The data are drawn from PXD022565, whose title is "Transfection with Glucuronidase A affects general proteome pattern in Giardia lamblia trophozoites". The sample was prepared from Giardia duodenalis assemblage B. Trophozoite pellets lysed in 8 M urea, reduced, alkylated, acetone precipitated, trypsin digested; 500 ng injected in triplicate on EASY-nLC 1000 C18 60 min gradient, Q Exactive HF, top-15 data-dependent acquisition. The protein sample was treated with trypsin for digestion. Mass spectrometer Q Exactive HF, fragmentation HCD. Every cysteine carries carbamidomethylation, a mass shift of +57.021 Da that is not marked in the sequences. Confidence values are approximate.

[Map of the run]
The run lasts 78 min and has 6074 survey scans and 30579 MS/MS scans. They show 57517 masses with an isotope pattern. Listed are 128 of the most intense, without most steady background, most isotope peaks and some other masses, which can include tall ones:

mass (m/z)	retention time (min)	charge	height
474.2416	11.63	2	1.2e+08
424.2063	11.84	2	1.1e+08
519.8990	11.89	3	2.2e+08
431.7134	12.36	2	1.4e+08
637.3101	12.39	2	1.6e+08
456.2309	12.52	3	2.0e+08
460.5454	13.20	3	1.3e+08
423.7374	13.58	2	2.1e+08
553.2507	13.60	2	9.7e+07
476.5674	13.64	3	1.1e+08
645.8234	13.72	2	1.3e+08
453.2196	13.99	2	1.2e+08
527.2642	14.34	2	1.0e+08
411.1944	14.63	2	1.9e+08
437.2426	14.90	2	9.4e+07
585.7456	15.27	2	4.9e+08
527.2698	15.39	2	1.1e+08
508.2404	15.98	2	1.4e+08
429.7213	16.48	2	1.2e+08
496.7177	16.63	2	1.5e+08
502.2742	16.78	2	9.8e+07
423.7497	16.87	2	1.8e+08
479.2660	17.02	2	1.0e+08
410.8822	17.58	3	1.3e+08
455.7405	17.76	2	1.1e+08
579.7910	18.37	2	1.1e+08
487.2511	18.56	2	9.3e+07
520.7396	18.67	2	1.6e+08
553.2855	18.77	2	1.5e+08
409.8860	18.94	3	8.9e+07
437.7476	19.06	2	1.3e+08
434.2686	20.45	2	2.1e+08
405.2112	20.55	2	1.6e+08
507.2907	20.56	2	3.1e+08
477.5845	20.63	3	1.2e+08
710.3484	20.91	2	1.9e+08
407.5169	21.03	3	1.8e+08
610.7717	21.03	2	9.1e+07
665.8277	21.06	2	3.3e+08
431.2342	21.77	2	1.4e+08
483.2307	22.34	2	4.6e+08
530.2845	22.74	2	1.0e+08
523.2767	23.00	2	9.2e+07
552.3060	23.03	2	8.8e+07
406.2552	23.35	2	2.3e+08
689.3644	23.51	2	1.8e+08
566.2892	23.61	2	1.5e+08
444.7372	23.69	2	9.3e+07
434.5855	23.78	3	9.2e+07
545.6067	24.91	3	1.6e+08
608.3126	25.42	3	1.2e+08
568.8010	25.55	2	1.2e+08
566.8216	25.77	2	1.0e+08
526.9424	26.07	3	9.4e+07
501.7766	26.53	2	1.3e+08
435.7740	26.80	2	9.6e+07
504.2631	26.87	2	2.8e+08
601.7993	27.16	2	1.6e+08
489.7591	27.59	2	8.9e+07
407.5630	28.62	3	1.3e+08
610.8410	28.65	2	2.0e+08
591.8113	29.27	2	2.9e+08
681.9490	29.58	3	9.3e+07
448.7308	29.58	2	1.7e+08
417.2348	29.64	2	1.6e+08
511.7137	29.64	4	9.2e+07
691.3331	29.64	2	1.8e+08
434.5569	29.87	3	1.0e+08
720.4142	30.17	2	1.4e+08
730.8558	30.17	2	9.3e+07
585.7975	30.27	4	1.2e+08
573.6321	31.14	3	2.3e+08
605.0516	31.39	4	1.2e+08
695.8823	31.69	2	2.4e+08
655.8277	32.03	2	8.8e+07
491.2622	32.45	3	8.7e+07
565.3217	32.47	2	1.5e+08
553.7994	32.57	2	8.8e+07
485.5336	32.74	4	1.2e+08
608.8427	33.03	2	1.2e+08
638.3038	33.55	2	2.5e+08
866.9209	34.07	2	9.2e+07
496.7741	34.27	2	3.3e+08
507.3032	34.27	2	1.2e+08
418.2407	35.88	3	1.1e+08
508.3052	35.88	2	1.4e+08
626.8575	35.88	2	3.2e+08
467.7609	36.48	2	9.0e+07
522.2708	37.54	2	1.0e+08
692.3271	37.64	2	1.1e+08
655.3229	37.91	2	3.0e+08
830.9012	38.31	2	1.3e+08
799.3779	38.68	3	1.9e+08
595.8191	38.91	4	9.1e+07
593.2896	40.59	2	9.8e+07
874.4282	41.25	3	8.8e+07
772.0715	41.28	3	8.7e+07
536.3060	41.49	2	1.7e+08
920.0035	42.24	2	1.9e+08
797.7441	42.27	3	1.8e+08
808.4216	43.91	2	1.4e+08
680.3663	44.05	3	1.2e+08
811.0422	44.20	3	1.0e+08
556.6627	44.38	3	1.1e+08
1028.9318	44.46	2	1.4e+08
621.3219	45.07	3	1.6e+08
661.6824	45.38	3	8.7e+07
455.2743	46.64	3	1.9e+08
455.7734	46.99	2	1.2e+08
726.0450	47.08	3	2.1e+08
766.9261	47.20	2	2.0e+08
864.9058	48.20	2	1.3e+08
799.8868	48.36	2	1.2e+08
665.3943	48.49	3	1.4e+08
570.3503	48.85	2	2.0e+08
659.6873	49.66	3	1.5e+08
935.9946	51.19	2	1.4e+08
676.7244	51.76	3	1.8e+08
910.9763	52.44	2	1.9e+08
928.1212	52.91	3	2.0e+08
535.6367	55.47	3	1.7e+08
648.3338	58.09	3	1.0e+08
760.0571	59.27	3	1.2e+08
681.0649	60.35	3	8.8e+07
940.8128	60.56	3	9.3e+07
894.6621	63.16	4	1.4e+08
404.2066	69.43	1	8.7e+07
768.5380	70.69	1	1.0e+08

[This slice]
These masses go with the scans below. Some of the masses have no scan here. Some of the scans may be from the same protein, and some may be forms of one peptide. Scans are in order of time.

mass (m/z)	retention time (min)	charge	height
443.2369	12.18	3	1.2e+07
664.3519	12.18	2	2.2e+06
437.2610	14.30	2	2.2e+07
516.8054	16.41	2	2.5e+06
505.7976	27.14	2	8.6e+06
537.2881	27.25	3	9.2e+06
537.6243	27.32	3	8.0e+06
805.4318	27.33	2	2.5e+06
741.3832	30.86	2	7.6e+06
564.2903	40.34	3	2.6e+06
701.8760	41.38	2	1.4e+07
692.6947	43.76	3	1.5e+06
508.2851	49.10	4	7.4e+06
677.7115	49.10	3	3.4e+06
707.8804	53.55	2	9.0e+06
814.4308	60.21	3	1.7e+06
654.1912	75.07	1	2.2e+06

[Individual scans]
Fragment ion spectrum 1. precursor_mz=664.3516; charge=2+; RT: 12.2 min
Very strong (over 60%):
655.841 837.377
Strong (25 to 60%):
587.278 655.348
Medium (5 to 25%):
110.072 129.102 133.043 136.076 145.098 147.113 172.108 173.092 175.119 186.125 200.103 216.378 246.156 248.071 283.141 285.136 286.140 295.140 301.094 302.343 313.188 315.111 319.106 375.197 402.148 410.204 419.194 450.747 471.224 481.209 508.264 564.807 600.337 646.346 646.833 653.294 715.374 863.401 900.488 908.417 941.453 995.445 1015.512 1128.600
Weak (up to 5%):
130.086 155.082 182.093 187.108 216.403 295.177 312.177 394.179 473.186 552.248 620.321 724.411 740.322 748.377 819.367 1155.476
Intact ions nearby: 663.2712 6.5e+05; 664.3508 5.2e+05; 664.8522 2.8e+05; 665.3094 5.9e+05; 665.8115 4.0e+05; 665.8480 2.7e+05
Marked peaks: 175.12 = y1; 246.16 = y2; 375.20 = y3; 587.28 = y5; 715.37 = y6; 900.49 = y8; 450.75 = y8++; 1015.51 = y9; 508.26 = y9++; 1128.60 = y10; 564.81 = y10++; 200.10 = b2; 313.19 = b3; 182.09 = b2-H2O; 295.18 = b3-H2O; 410.20 = b4-H2O; 172.11 = a2; 655.35 = parent-H2O++; 655.84 = parent-NH3++; 186.13 = int GK; 286.14 = int LDG
Best hit: QALDGKKPDEAR 99%

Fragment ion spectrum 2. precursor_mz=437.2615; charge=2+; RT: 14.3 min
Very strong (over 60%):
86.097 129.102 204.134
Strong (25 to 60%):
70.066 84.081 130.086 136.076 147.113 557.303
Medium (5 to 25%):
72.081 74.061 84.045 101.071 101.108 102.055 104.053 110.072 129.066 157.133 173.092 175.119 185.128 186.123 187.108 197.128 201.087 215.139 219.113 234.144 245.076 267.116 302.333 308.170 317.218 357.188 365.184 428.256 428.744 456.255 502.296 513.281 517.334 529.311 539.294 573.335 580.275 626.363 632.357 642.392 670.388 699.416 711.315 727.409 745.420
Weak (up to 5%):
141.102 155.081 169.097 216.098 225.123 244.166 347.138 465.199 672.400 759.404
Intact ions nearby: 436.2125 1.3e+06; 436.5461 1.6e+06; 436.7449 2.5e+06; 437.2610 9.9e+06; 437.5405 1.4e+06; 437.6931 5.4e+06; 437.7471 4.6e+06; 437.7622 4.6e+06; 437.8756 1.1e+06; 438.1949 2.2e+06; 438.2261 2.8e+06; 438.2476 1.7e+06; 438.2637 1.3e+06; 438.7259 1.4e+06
Marked peaks: 147.11 = y1; 204.13 = y2; 317.22 = y3; 517.33 = y5; 357.19 = b3; 456.26 = b4; 557.30 = b5; 670.39 = b6; 727.41 = b7; 129.10 = y1-H2O; 130.09 = y1-NH3; 186.12 = y2-H2O; 187.11 = y2-NH3; 539.29 = b5-H2O; 529.31 = a5; 642.39 = a6; 699.42 = a7; 428.26 = parent-H2O++; 428.74 = parent-NH3++; 173.09 = int AE-CO; 197.13 = int TL-H2O; 201.09 = int AE; 215.14 = int TL; 72.08 = V immonium; 74.06 = T immonium; 84.05 = E-H2O immonium; 84.08 = K-NH3 immonium; 86.10 = L/I immonium; 101.11 = K immonium; 102.06 = E immonium
Best hit: RAEVTLGK 99%

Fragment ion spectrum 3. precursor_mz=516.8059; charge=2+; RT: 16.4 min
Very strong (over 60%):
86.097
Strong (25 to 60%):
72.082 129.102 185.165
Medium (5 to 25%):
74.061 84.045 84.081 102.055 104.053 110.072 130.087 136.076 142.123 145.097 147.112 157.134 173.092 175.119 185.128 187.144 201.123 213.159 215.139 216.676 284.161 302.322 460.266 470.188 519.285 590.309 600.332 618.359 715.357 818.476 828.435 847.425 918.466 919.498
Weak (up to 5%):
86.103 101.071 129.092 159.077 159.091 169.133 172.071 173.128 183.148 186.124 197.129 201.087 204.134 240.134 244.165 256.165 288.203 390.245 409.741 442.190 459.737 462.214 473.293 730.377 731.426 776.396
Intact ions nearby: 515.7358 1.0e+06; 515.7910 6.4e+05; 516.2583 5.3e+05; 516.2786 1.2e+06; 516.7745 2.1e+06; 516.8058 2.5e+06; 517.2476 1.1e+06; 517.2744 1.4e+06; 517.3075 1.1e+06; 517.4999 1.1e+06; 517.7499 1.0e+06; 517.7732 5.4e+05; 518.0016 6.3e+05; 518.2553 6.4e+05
Marked peaks: 175.12 = y1; 390.25 = y3; 519.29 = y4; 618.36 = y5; 818.48 = y7; 409.74 = y7++; 460.27 = y8++; 215.14 = b2; 197.13 = b2-H2O; 284.16 = b3-H2O; 187.14 = a2; 72.08 = V immonium; 74.06 = T immonium; 84.05 = E-H2O immonium; 84.08 = K-NH3 immonium; 86.10 = L/I immonium; 102.06 = E immonium
Best hit: ITSLVESKR 99%

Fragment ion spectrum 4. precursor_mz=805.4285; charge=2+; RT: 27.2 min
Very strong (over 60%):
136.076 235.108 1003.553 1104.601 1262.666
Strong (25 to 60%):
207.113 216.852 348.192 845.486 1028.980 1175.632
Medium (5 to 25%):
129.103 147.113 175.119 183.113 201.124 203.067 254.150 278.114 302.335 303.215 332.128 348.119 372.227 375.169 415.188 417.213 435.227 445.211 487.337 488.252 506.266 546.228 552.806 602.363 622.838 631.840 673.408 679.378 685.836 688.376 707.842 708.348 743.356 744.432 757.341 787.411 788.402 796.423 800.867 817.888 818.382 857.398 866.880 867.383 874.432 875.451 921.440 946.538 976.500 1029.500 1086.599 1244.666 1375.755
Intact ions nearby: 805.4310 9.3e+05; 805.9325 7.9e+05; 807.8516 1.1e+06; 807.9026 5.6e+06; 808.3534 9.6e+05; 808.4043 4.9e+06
Marked peaks: 147.11 = y1; 303.22 = y2; 487.34 = y4; 602.36 = y5; 673.41 = y6; 744.43 = y7; 845.49 = y8; 946.54 = y9; 1003.55 = y10; 1104.60 = y11; 552.81 = y11++; 1175.63 = y12; 1262.67 = y13; 631.84 = y13++; 1375.76 = y14; 688.38 = y14++; 235.11 = b2; 348.19 = b3; 435.23 = b4; 506.27 = b5; 129.10 = y1-H2O; 1086.60 = y11-H2O; 1244.67 = y13-H2O; 622.84 = y13-H2O++; 679.38 = y14-H2O++; 417.21 = b4-H2O; 488.25 = b5-H2O; 207.11 = a2; 796.42 = parent-H2O++; 183.11 = int LS-H2O; 201.12 = int LS; 136.08 = Y immonium
Best hit: AYLSATGTTAADAIRK 99%

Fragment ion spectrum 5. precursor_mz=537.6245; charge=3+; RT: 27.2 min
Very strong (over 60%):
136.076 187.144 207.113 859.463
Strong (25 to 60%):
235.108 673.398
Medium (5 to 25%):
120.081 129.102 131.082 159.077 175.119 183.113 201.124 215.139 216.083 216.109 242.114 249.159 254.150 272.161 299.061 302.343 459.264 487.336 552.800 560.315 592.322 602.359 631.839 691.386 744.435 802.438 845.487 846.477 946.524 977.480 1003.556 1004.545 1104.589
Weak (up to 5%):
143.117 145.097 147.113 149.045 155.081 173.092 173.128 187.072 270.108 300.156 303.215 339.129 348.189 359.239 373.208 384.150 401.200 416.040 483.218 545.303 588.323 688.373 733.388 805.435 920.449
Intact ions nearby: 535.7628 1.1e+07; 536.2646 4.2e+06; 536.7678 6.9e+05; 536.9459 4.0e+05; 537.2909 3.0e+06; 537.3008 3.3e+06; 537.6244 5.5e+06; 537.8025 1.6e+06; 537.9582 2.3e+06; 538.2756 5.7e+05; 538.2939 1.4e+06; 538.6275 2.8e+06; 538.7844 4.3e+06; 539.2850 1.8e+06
Marked peaks: 147.11 = y1; 303.22 = y2; 487.34 = y4; 602.36 = y5; 673.40 = y6; 744.44 = y7; 845.49 = y8; 946.52 = y9; 1003.56 = y10; 1104.59 = y11; 552.80 = y11++; 588.32 = y12++; 631.84 = y13++; 688.37 = y14++; 235.11 = b2; 348.19 = b3; 129.10 = y1-H2O; 207.11 = a2; 805.44 = parent++; 131.08 = int SA-CO; 145.10 = int AT-CO; 155.08 = int AT-H2O; 159.08 = int SA; 173.09 = int AT; 173.13 = int LS-CO; 183.11 = int LS-H2O; 187.07 = int AD; 201.12 = int LS; 254.15 = int LSA-H2O; 272.16 = int LSA; 300.16 = int DAI; 373.21 = int LSAT; 136.08 = Y immonium
Best hit: AYLSATGTTAADAIRK at M+1 99%

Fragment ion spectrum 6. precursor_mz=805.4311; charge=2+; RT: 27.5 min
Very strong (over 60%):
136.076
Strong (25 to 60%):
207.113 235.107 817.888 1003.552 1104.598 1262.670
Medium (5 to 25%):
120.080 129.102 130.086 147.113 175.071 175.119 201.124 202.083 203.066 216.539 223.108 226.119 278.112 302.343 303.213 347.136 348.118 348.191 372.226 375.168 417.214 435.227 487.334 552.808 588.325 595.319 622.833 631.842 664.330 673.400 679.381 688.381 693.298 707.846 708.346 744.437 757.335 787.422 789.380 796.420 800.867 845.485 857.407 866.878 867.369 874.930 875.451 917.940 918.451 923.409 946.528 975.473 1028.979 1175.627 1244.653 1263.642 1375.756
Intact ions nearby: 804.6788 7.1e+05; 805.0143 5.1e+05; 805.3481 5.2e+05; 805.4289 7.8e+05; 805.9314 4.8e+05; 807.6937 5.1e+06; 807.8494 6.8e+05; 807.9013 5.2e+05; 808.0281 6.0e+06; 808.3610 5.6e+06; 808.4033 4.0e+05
Same precursor as scan 4 and at about the same time. Recurring here: that scan's y10, y11, y11++, y12, y13, y13++, y14 and y14++.
Marked peaks: 147.11 = y1; 303.21 = y2; 487.33 = y4; 673.40 = y6; 744.44 = y7; 845.49 = y8; 946.53 = y9; 1003.55 = y10; 1104.60 = y11; 552.81 = y11++; 1175.63 = y12; 588.33 = y12++; 1262.67 = y13; 631.84 = y13++; 1375.76 = y14; 688.38 = y14++; 235.11 = b2; 348.19 = b3; 435.23 = b4; 664.33 = b7; 129.10 = y1-H2O; 130.09 = y1-NH3; 1244.65 = y13-H2O; 622.83 = y13-H2O++; 679.38 = y14-H2O++; 417.21 = b4-H2O; 207.11 = a2; 796.42 = parent-H2O++; 201.12 = int LS; 136.08 = Y immonium
Best hit: AYLSATGTTAADAIRK 99%

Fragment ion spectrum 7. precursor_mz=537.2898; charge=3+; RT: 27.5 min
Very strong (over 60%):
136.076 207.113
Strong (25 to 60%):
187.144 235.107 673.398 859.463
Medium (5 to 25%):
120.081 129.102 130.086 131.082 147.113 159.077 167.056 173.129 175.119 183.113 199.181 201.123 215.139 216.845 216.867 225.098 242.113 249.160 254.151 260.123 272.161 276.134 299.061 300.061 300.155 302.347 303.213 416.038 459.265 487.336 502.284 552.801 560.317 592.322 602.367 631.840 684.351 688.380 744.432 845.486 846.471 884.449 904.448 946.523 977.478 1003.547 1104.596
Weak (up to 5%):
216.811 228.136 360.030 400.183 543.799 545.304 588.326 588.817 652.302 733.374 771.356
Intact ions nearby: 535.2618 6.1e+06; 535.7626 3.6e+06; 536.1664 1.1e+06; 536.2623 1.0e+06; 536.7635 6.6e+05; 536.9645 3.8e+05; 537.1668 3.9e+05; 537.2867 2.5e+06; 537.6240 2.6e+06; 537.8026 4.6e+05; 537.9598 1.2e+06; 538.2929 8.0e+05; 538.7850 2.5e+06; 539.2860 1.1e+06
The same neutral mass as scan 6, in a different charge state and at about the same time. Shared peaks include that scan's y8, y9, y10, y11, y11++, y12++, y13++ and y14++.
Marked peaks: 147.11 = y1; 303.21 = y2; 487.34 = y4; 602.37 = y5; 673.40 = y6; 744.43 = y7; 845.49 = y8; 946.52 = y9; 1003.55 = y10; 502.28 = y10++; 1104.60 = y11; 552.80 = y11++; 588.33 = y12++; 631.84 = y13++; 688.38 = y14++; 235.11 = b2; 129.10 = y1-H2O; 130.09 = y1-NH3; 543.80 = y11-H2O++; 207.11 = a2; 131.08 = int SA-CO; 159.08 = int SA; 173.13 = int LS-CO; 183.11 = int LS-H2O; 201.12 = int LS; 242.11 = int SAT-H2O; 254.15 = int LSA-H2O; 260.12 = int SAT; 272.16 = int LSA; 300.16 = int DAI; 136.08 = Y immonium
Best hit: AYLSATGTTAADAIRK 99%

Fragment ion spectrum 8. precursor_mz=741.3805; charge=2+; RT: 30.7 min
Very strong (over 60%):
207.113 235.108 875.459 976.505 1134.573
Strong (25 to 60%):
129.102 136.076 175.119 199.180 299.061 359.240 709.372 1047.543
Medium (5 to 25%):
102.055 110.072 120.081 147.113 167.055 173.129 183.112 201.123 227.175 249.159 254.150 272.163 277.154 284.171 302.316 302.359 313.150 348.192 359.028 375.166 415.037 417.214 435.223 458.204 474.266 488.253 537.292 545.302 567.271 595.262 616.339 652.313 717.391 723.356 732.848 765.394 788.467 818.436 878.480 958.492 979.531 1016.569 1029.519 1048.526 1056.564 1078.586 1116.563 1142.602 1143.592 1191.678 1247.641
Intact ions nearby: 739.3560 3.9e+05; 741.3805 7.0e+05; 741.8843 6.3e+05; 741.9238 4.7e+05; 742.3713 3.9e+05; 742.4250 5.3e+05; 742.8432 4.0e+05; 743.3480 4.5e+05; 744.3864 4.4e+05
Against scan 4, the neutral mass is about 128.10 Da lighter. The peaks in common include that scan's b2, b3 and b4. Shifted by that mass: scan 4's y2 to 175.12 (y1 here), y4 to 359.24 (y3 here), y5 to 474.27 (y4 here), y6 to 545.30 (y5 here), y7 to 616.34 (y6 here).
Marked peaks: 175.12 = y1; 359.24 = y3; 474.27 = y4; 545.30 = y5; 616.34 = y6; 717.39 = y7; 818.44 = y8; 875.46 = y9; 976.51 = y10; 1047.54 = y11; 1134.57 = y12; 235.11 = b2; 348.19 = b3; 435.22 = b4; 958.49 = y10-H2O; 1116.56 = y12-H2O; 417.21 = b4-H2O; 488.25 = b5-H2O; 207.11 = a2; 173.13 = int LS-CO; 183.11 = int LS-H2O; 201.12 = int LS; 249.16 = int YL-CO; 254.15 = int LSA-H2O; 272.16 = int LSA; 277.15 = int YL; 136.08 = Y immonium
Best hit: AYLSATGTTAADAIR 99%

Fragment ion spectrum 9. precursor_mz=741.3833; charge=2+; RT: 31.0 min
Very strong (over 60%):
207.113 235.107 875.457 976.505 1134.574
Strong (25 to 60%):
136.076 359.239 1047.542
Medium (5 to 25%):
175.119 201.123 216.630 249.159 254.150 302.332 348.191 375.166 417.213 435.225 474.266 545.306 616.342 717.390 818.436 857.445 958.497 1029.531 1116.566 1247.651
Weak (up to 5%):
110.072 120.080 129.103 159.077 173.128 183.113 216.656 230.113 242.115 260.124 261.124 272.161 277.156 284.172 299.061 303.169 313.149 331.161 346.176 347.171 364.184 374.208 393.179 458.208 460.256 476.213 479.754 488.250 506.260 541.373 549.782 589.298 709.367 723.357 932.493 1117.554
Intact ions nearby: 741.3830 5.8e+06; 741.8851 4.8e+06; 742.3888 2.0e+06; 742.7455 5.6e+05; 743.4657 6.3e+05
Same precursor as scan 8 and at about the same time. The peaks in common include scan 8's y5, y6, y7, y8, y9, y10, y11 and y12.
Marked peaks: 175.12 = y1; 359.24 = y3; 474.27 = y4; 545.31 = y5; 616.34 = y6; 717.39 = y7; 818.44 = y8; 875.46 = y9; 976.51 = y10; 1047.54 = y11; 1134.57 = y12; 1247.65 = y13; 235.11 = b2; 348.19 = b3; 435.23 = b4; 506.26 = b5; 857.45 = y9-H2O; 958.50 = y10-H2O; 479.75 = y10-H2O++; 1029.53 = y11-H2O; 1116.57 = y12-H2O; 1117.55 = y12-NH3; 417.21 = b4-H2O; 488.25 = b5-H2O; 589.30 = b6-H2O; 207.11 = a2; 159.08 = int SA; 173.13 = int LS-CO; 183.11 = int LS-H2O; 201.12 = int LS; 230.11 = int ATG; 242.12 = int SAT-H2O; 249.16 = int YL-CO; 254.15 = int LSA-H2O; 260.12 = int SAT; 272.16 = int LSA; 277.16 = int YL; 331.16 = int ATGT; 346.18 = int YLS-H2O; 364.18 = int YLS; 136.08 = Y immonium
Best hit: AYLSATGTTAADAIR 99%

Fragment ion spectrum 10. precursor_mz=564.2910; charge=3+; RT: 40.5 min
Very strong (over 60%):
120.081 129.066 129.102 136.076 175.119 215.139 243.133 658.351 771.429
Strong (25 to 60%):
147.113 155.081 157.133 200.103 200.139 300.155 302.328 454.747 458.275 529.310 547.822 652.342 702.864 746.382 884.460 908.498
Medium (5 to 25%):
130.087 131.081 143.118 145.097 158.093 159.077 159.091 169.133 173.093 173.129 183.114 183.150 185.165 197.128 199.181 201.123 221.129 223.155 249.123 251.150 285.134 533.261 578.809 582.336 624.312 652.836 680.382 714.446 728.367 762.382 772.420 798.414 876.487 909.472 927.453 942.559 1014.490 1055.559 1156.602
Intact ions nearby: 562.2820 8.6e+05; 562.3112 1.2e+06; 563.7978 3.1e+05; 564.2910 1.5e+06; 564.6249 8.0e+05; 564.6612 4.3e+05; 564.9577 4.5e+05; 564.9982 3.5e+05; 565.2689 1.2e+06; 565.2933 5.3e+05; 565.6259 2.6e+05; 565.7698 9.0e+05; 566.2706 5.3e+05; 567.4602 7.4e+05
Marked peaks: 175.12 = y1; 458.28 = y4; 529.31 = y5; 658.35 = y6; 771.43 = y7; 908.50 = y8; 454.75 = y8++; 1055.56 = y9; 1156.60 = y10; 578.81 = y10++; 652.34 = y11++; 702.86 = y12++; 746.38 = y13++; 129.07 = b2; 200.10 = b3; 158.09 = y1-NH3; 221.13 = y4-NH3++; 120.08 = F immonium
Best hit: AGASTFTFHIEAPSVR 99%

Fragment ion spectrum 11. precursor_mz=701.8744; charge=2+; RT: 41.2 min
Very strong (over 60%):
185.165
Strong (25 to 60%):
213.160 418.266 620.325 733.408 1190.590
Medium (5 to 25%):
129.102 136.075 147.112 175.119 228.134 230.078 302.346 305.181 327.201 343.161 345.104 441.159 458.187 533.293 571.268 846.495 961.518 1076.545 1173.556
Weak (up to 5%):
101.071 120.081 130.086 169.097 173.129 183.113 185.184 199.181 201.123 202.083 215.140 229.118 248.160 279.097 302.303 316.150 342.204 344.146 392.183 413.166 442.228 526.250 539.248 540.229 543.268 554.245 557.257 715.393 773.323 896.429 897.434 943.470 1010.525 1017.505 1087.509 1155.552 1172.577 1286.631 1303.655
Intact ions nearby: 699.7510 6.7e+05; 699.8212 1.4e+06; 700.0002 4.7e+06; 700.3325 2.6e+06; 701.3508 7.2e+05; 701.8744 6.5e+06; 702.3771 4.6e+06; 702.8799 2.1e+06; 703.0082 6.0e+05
Marked peaks: 147.11 = y1; 248.16 = y2; 305.18 = y3; 418.27 = y4; 533.29 = y5; 620.33 = y6; 733.41 = y7; 846.50 = y8; 961.52 = y9; 1076.55 = y10; 1190.59 = y11; 213.16 = b2; 327.20 = b3; 442.23 = b4; 557.26 = b5; 129.10 = y1-H2O; 130.09 = y1-NH3; 715.39 = y7-H2O; 1172.58 = y11-H2O; 1173.56 = y11-NH3; 539.25 = b5-H2O; 540.23 = b5-NH3; 185.17 = a2; 173.13 = int LS-CO; 183.11 = int LS-H2O; 201.12 = int LS; 202.08 = int ND-CO; 228.13 = int LN; 229.12 = int DL; 230.08 = int ND; 316.15 = int LSD; 342.20 = int DLL; 343.16 = int LND; 344.15 = int DDL; 345.10 = int NDD; 458.19 = int LNDD
Best hit: VLNDDLLSDIGTK 99%

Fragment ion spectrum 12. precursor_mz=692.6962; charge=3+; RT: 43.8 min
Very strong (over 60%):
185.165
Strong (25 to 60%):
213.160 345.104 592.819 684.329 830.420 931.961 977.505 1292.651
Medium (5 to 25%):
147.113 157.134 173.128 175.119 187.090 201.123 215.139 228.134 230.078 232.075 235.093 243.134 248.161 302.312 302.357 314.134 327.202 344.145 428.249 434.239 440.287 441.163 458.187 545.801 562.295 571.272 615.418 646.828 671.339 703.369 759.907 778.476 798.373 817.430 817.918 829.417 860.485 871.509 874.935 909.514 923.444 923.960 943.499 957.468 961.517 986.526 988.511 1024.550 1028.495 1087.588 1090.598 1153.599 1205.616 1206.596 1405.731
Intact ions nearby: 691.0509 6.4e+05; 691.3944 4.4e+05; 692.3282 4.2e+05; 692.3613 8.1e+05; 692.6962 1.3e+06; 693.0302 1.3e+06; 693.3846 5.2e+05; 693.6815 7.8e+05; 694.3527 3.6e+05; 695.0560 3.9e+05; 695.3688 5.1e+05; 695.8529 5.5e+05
Marked peaks: 147.11 = y1; 248.16 = y2; 434.24 = y3; 562.30 = y4; 977.51 = y8; 1090.60 = y9; 545.80 = y9++; 1205.62 = y10; 1292.65 = y11; 646.83 = y11++; 1405.73 = y12; 703.37 = y12++; 759.91 = y13++; 817.43 = y14++; 874.94 = y15++; 931.96 = y16++; 988.51 = y17++; 213.16 = b2; 327.20 = b3; 923.44 = y16-NH3++; 185.17 = a2; 173.13 = int LS-CO; 201.12 = int LS; 228.13 = int LN; 230.08 = int ND; 344.15 = int DDL; 345.10 = int NDD; 458.19 = int LNDD
Best hit: VLNDDLLSDIGTKEQWTK at M+1 99%

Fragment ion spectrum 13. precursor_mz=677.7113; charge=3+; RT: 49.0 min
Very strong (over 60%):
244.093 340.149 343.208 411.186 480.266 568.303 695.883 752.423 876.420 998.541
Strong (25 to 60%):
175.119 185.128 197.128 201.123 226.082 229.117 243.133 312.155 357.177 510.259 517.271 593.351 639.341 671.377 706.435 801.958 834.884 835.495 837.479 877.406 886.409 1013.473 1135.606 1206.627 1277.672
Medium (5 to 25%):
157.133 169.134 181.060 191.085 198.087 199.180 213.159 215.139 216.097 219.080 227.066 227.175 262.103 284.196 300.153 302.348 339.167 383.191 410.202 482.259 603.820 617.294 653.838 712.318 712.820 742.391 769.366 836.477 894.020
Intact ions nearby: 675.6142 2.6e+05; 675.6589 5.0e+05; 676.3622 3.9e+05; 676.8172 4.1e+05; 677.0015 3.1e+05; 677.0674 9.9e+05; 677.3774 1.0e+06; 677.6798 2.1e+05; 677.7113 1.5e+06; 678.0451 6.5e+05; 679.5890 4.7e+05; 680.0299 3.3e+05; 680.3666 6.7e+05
Marked peaks: 175.12 = y1; 343.21 = y3; 480.27 = y4; 593.35 = y5; 706.44 = y6; 998.54 = y8; 1135.61 = y9; 568.30 = y9++; 1206.63 = y10; 603.82 = y10++; 1277.67 = y11; 639.34 = y11++; 695.88 = y12++; 752.42 = y13++; 801.96 = y14++; 837.48 = y15++; 894.02 = y16++; 244.09 = b2; 357.18 = b3; 226.08 = b2-H2O; 227.07 = b2-NH3; 339.17 = b3-H2O; 340.15 = b3-NH3; 410.20 = b4-H2O; 411.19 = b4-NH3; 510.26 = b5-NH3; 653.84 = b12-H2O++; 216.10 = a2; 671.38 = parent-H2O+++; 157.13 = int LA-CO; 185.13 = int LA; 199.18 = int LL-CO; 201.12 = int DL-CO; 213.16 = int VL; 215.14 = int EL-CO; 227.18 = int LL; 229.12 = int DL; 243.13 = int EL; 284.20 = int LAV; 300.15 = int DLA
Best hit: QDLAVLLAAHYELLHPAR at M+1 99%

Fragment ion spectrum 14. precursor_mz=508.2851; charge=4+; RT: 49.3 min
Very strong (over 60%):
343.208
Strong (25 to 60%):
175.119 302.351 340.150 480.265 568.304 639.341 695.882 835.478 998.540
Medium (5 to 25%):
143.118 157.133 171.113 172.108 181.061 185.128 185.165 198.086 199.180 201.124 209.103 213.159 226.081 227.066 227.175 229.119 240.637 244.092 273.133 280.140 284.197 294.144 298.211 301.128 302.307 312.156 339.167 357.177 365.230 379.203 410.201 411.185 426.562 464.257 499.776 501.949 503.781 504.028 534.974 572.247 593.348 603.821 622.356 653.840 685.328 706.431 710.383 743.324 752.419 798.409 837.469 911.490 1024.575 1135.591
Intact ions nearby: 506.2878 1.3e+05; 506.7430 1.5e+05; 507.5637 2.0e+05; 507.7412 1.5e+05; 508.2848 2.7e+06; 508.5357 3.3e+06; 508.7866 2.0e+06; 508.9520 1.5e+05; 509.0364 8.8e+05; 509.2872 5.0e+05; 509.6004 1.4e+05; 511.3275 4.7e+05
Marked peaks: 175.12 = y1; 343.21 = y3; 172.11 = y3++; 480.27 = y4; 240.64 = y4++; 593.35 = y5; 706.43 = y6; 835.48 = y7; 998.54 = y8; 499.78 = y8++; 1135.59 = y9; 568.30 = y9++; 379.20 = y9+++; 603.82 = y10++; 639.34 = y11++; 426.56 = y11+++; 695.88 = y12++; 464.26 = y12+++; 752.42 = y13++; 501.95 = y13+++; 534.97 = y14+++; 837.47 = y15++; 244.09 = b2; 357.18 = b3; 226.08 = b2-H2O; 227.07 = b2-NH3; 339.17 = b3-H2O; 340.15 = b3-NH3; 410.20 = b4-H2O; 411.19 = b4-NH3; 622.36 = b6-H2O; 653.84 = b12-H2O++; 710.38 = b13-H2O++; 503.78 = parent-H2O++++; 504.03 = parent-NH3++++; 143.12 = int AV-CO; 157.13 = int LA-CO; 171.11 = int AV; 185.13 = int LA; 185.17 = int VL-CO; 199.18 = int LL-CO; 201.12 = int DL-CO; 209.10 = int AH; 213.16 = int VL; 227.18 = int LL; 229.12 = int DL; 273.13 = int HY-CO; 280.14 = int AAH; 284.20 = int LAV; 298.21 = int LLA; 301.13 = int HY
Best hit: QDLAVLLAAHYELLHPAR 99%

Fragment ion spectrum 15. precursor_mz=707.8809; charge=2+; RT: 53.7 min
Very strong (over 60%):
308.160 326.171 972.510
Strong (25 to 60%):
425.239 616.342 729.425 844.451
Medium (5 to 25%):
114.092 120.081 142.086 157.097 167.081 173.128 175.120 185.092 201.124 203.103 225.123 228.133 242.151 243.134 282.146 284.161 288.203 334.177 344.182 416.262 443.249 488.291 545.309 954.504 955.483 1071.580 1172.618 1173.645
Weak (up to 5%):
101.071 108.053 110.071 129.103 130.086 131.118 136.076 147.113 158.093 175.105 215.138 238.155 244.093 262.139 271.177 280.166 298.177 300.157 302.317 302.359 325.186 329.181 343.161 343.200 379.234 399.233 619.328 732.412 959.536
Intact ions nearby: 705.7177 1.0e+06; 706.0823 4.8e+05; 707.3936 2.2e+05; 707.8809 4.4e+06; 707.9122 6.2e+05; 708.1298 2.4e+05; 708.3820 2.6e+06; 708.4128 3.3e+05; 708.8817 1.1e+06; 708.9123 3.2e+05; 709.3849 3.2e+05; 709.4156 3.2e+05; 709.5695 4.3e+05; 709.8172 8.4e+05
Marked peaks: 175.12 = y1; 288.20 = y2; 416.26 = y3; 545.31 = y4; 616.34 = y5; 729.43 = y6; 844.45 = y7; 972.51 = y8; 1071.58 = y9; 1172.62 = y10; 142.09 = b1; 243.13 = b2; 344.18 = b3; 443.25 = b4; 158.09 = y1-NH3; 271.18 = y2-NH3; 399.23 = y3-NH3; 954.50 = y8-H2O; 955.48 = y8-NH3; 225.12 = b2-H2O; 326.17 = b3-H2O; 425.24 = b4-H2O; 114.09 = a1; 215.14 = a2; 173.13 = int TV-CO; 185.09 = int TT-H2O; 201.12 = int TV; 203.10 = int TT; 228.13 = int VQ; 242.15 = int QL; 244.09 = int QD; 300.16 = int DLA; 329.18 = int TVQ; 343.16 = int VQD; 101.07 = Q immonium
Best hit: [+42.0106]-VTTVQDLAEQLR 99%

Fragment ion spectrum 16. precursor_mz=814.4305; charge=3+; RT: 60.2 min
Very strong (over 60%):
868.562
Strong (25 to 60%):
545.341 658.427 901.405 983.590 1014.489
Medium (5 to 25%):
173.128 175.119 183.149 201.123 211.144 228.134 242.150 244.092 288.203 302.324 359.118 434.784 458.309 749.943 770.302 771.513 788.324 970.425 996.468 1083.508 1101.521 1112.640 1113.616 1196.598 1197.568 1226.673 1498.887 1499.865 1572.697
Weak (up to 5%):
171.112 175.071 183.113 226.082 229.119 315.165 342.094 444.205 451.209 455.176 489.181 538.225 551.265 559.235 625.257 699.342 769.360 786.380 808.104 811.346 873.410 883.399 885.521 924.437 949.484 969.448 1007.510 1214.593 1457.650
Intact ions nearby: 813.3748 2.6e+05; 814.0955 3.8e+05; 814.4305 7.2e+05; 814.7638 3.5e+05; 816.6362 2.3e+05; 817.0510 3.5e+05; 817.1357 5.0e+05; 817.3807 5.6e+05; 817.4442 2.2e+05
Marked peaks: 175.12 = y1; 288.20 = y2; 458.31 = y4; 545.34 = y5; 658.43 = y6; 771.51 = y7; 868.56 = y8; 434.78 = y8++; 983.59 = y9; 1112.64 = y10; 1226.67 = y11; 538.23 = b5; 625.26 = b6; 788.32 = b7; 901.41 = b8; 451.21 = b8++; 1014.49 = b9; 1101.52 = b10; 551.27 = b10++; 883.40 = b8-H2O; 1083.51 = b10-H2O; 1196.60 = b11-H2O; 175.07 = a2; 873.41 = a8; 171.11 = int GL; 173.13 = int LS-CO; 183.11 = int LS-H2O; 183.15 = int PL-CO; 201.12 = int LS; 211.14 = int PL; 226.08 = int NE-H2O; 228.13 = int LN; 244.09 = int NE; 315.17 = int SLN; 359.12 = int NED; 699.34 = int PTHSYL
Best hit: DSPTHSYLLSLNEDPLLSGLLR at M+1 99%

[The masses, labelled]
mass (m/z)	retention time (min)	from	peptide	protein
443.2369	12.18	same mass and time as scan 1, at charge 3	QALDGKKPDEAR	Alpha-6 giardin (A0A132NVM7)
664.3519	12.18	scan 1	QALDGKKPDEAR	Alpha-6 giardin (A0A132NVM7)
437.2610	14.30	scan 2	RAEVTLGK	Alpha-6 giardin (A0A132NVM7)
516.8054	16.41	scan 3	ITSLVESKR	60S ribosomal protein L7a (A0A132NTZ9)
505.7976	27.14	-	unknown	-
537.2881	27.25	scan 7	AYLSATGTTAADAIRK	Alpha-6 giardin (A0A132NVM7)
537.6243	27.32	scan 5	AYLSATGTTAADAIRK at M+1	Alpha-6 giardin (A0A132NVM7)
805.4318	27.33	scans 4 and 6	AYLSATGTTAADAIRK	Alpha-6 giardin (A0A132NVM7)
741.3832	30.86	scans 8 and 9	AYLSATGTTAADAIR	Alpha-6 giardin (A0A132NVM7)
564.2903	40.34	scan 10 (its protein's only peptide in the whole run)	AGASTFTFHIEAPSVR	Ribulose-phosphate 3-epimerase (A0A132NX42) (rests on one peptide)
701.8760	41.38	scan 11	VLNDDLLSDIGTK	Alpha-6 giardin (A0A132NVM7)
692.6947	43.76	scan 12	VLNDDLLSDIGTKEQWTK at M+1	Alpha-6 giardin (A0A132NVM7)
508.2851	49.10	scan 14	QDLAVLLAAHYELLHPAR	Alpha-6 giardin (A0A132NVM7)
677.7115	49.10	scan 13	QDLAVLLAAHYELLHPAR at M+1	Alpha-6 giardin (A0A132NVM7)
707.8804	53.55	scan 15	[+42.0106]-VTTVQDLAEQLR	Alpha-6 giardin (A0A132NVM7)
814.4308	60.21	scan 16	DSPTHSYLLSLNEDPLLSGLLR at M+1	-
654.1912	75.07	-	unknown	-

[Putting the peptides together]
- Scans 1, 2, 4, 5, 6, 7, 8, 9, 11, 12, 13, 14 and 15: 8 peptides of Alpha-6 giardin (QR46_1875, A0A132NVM7). These scans cover residues 22-33, 62-77, 142-159, 212-219, 232-249 and 257-268 of its 317 residues.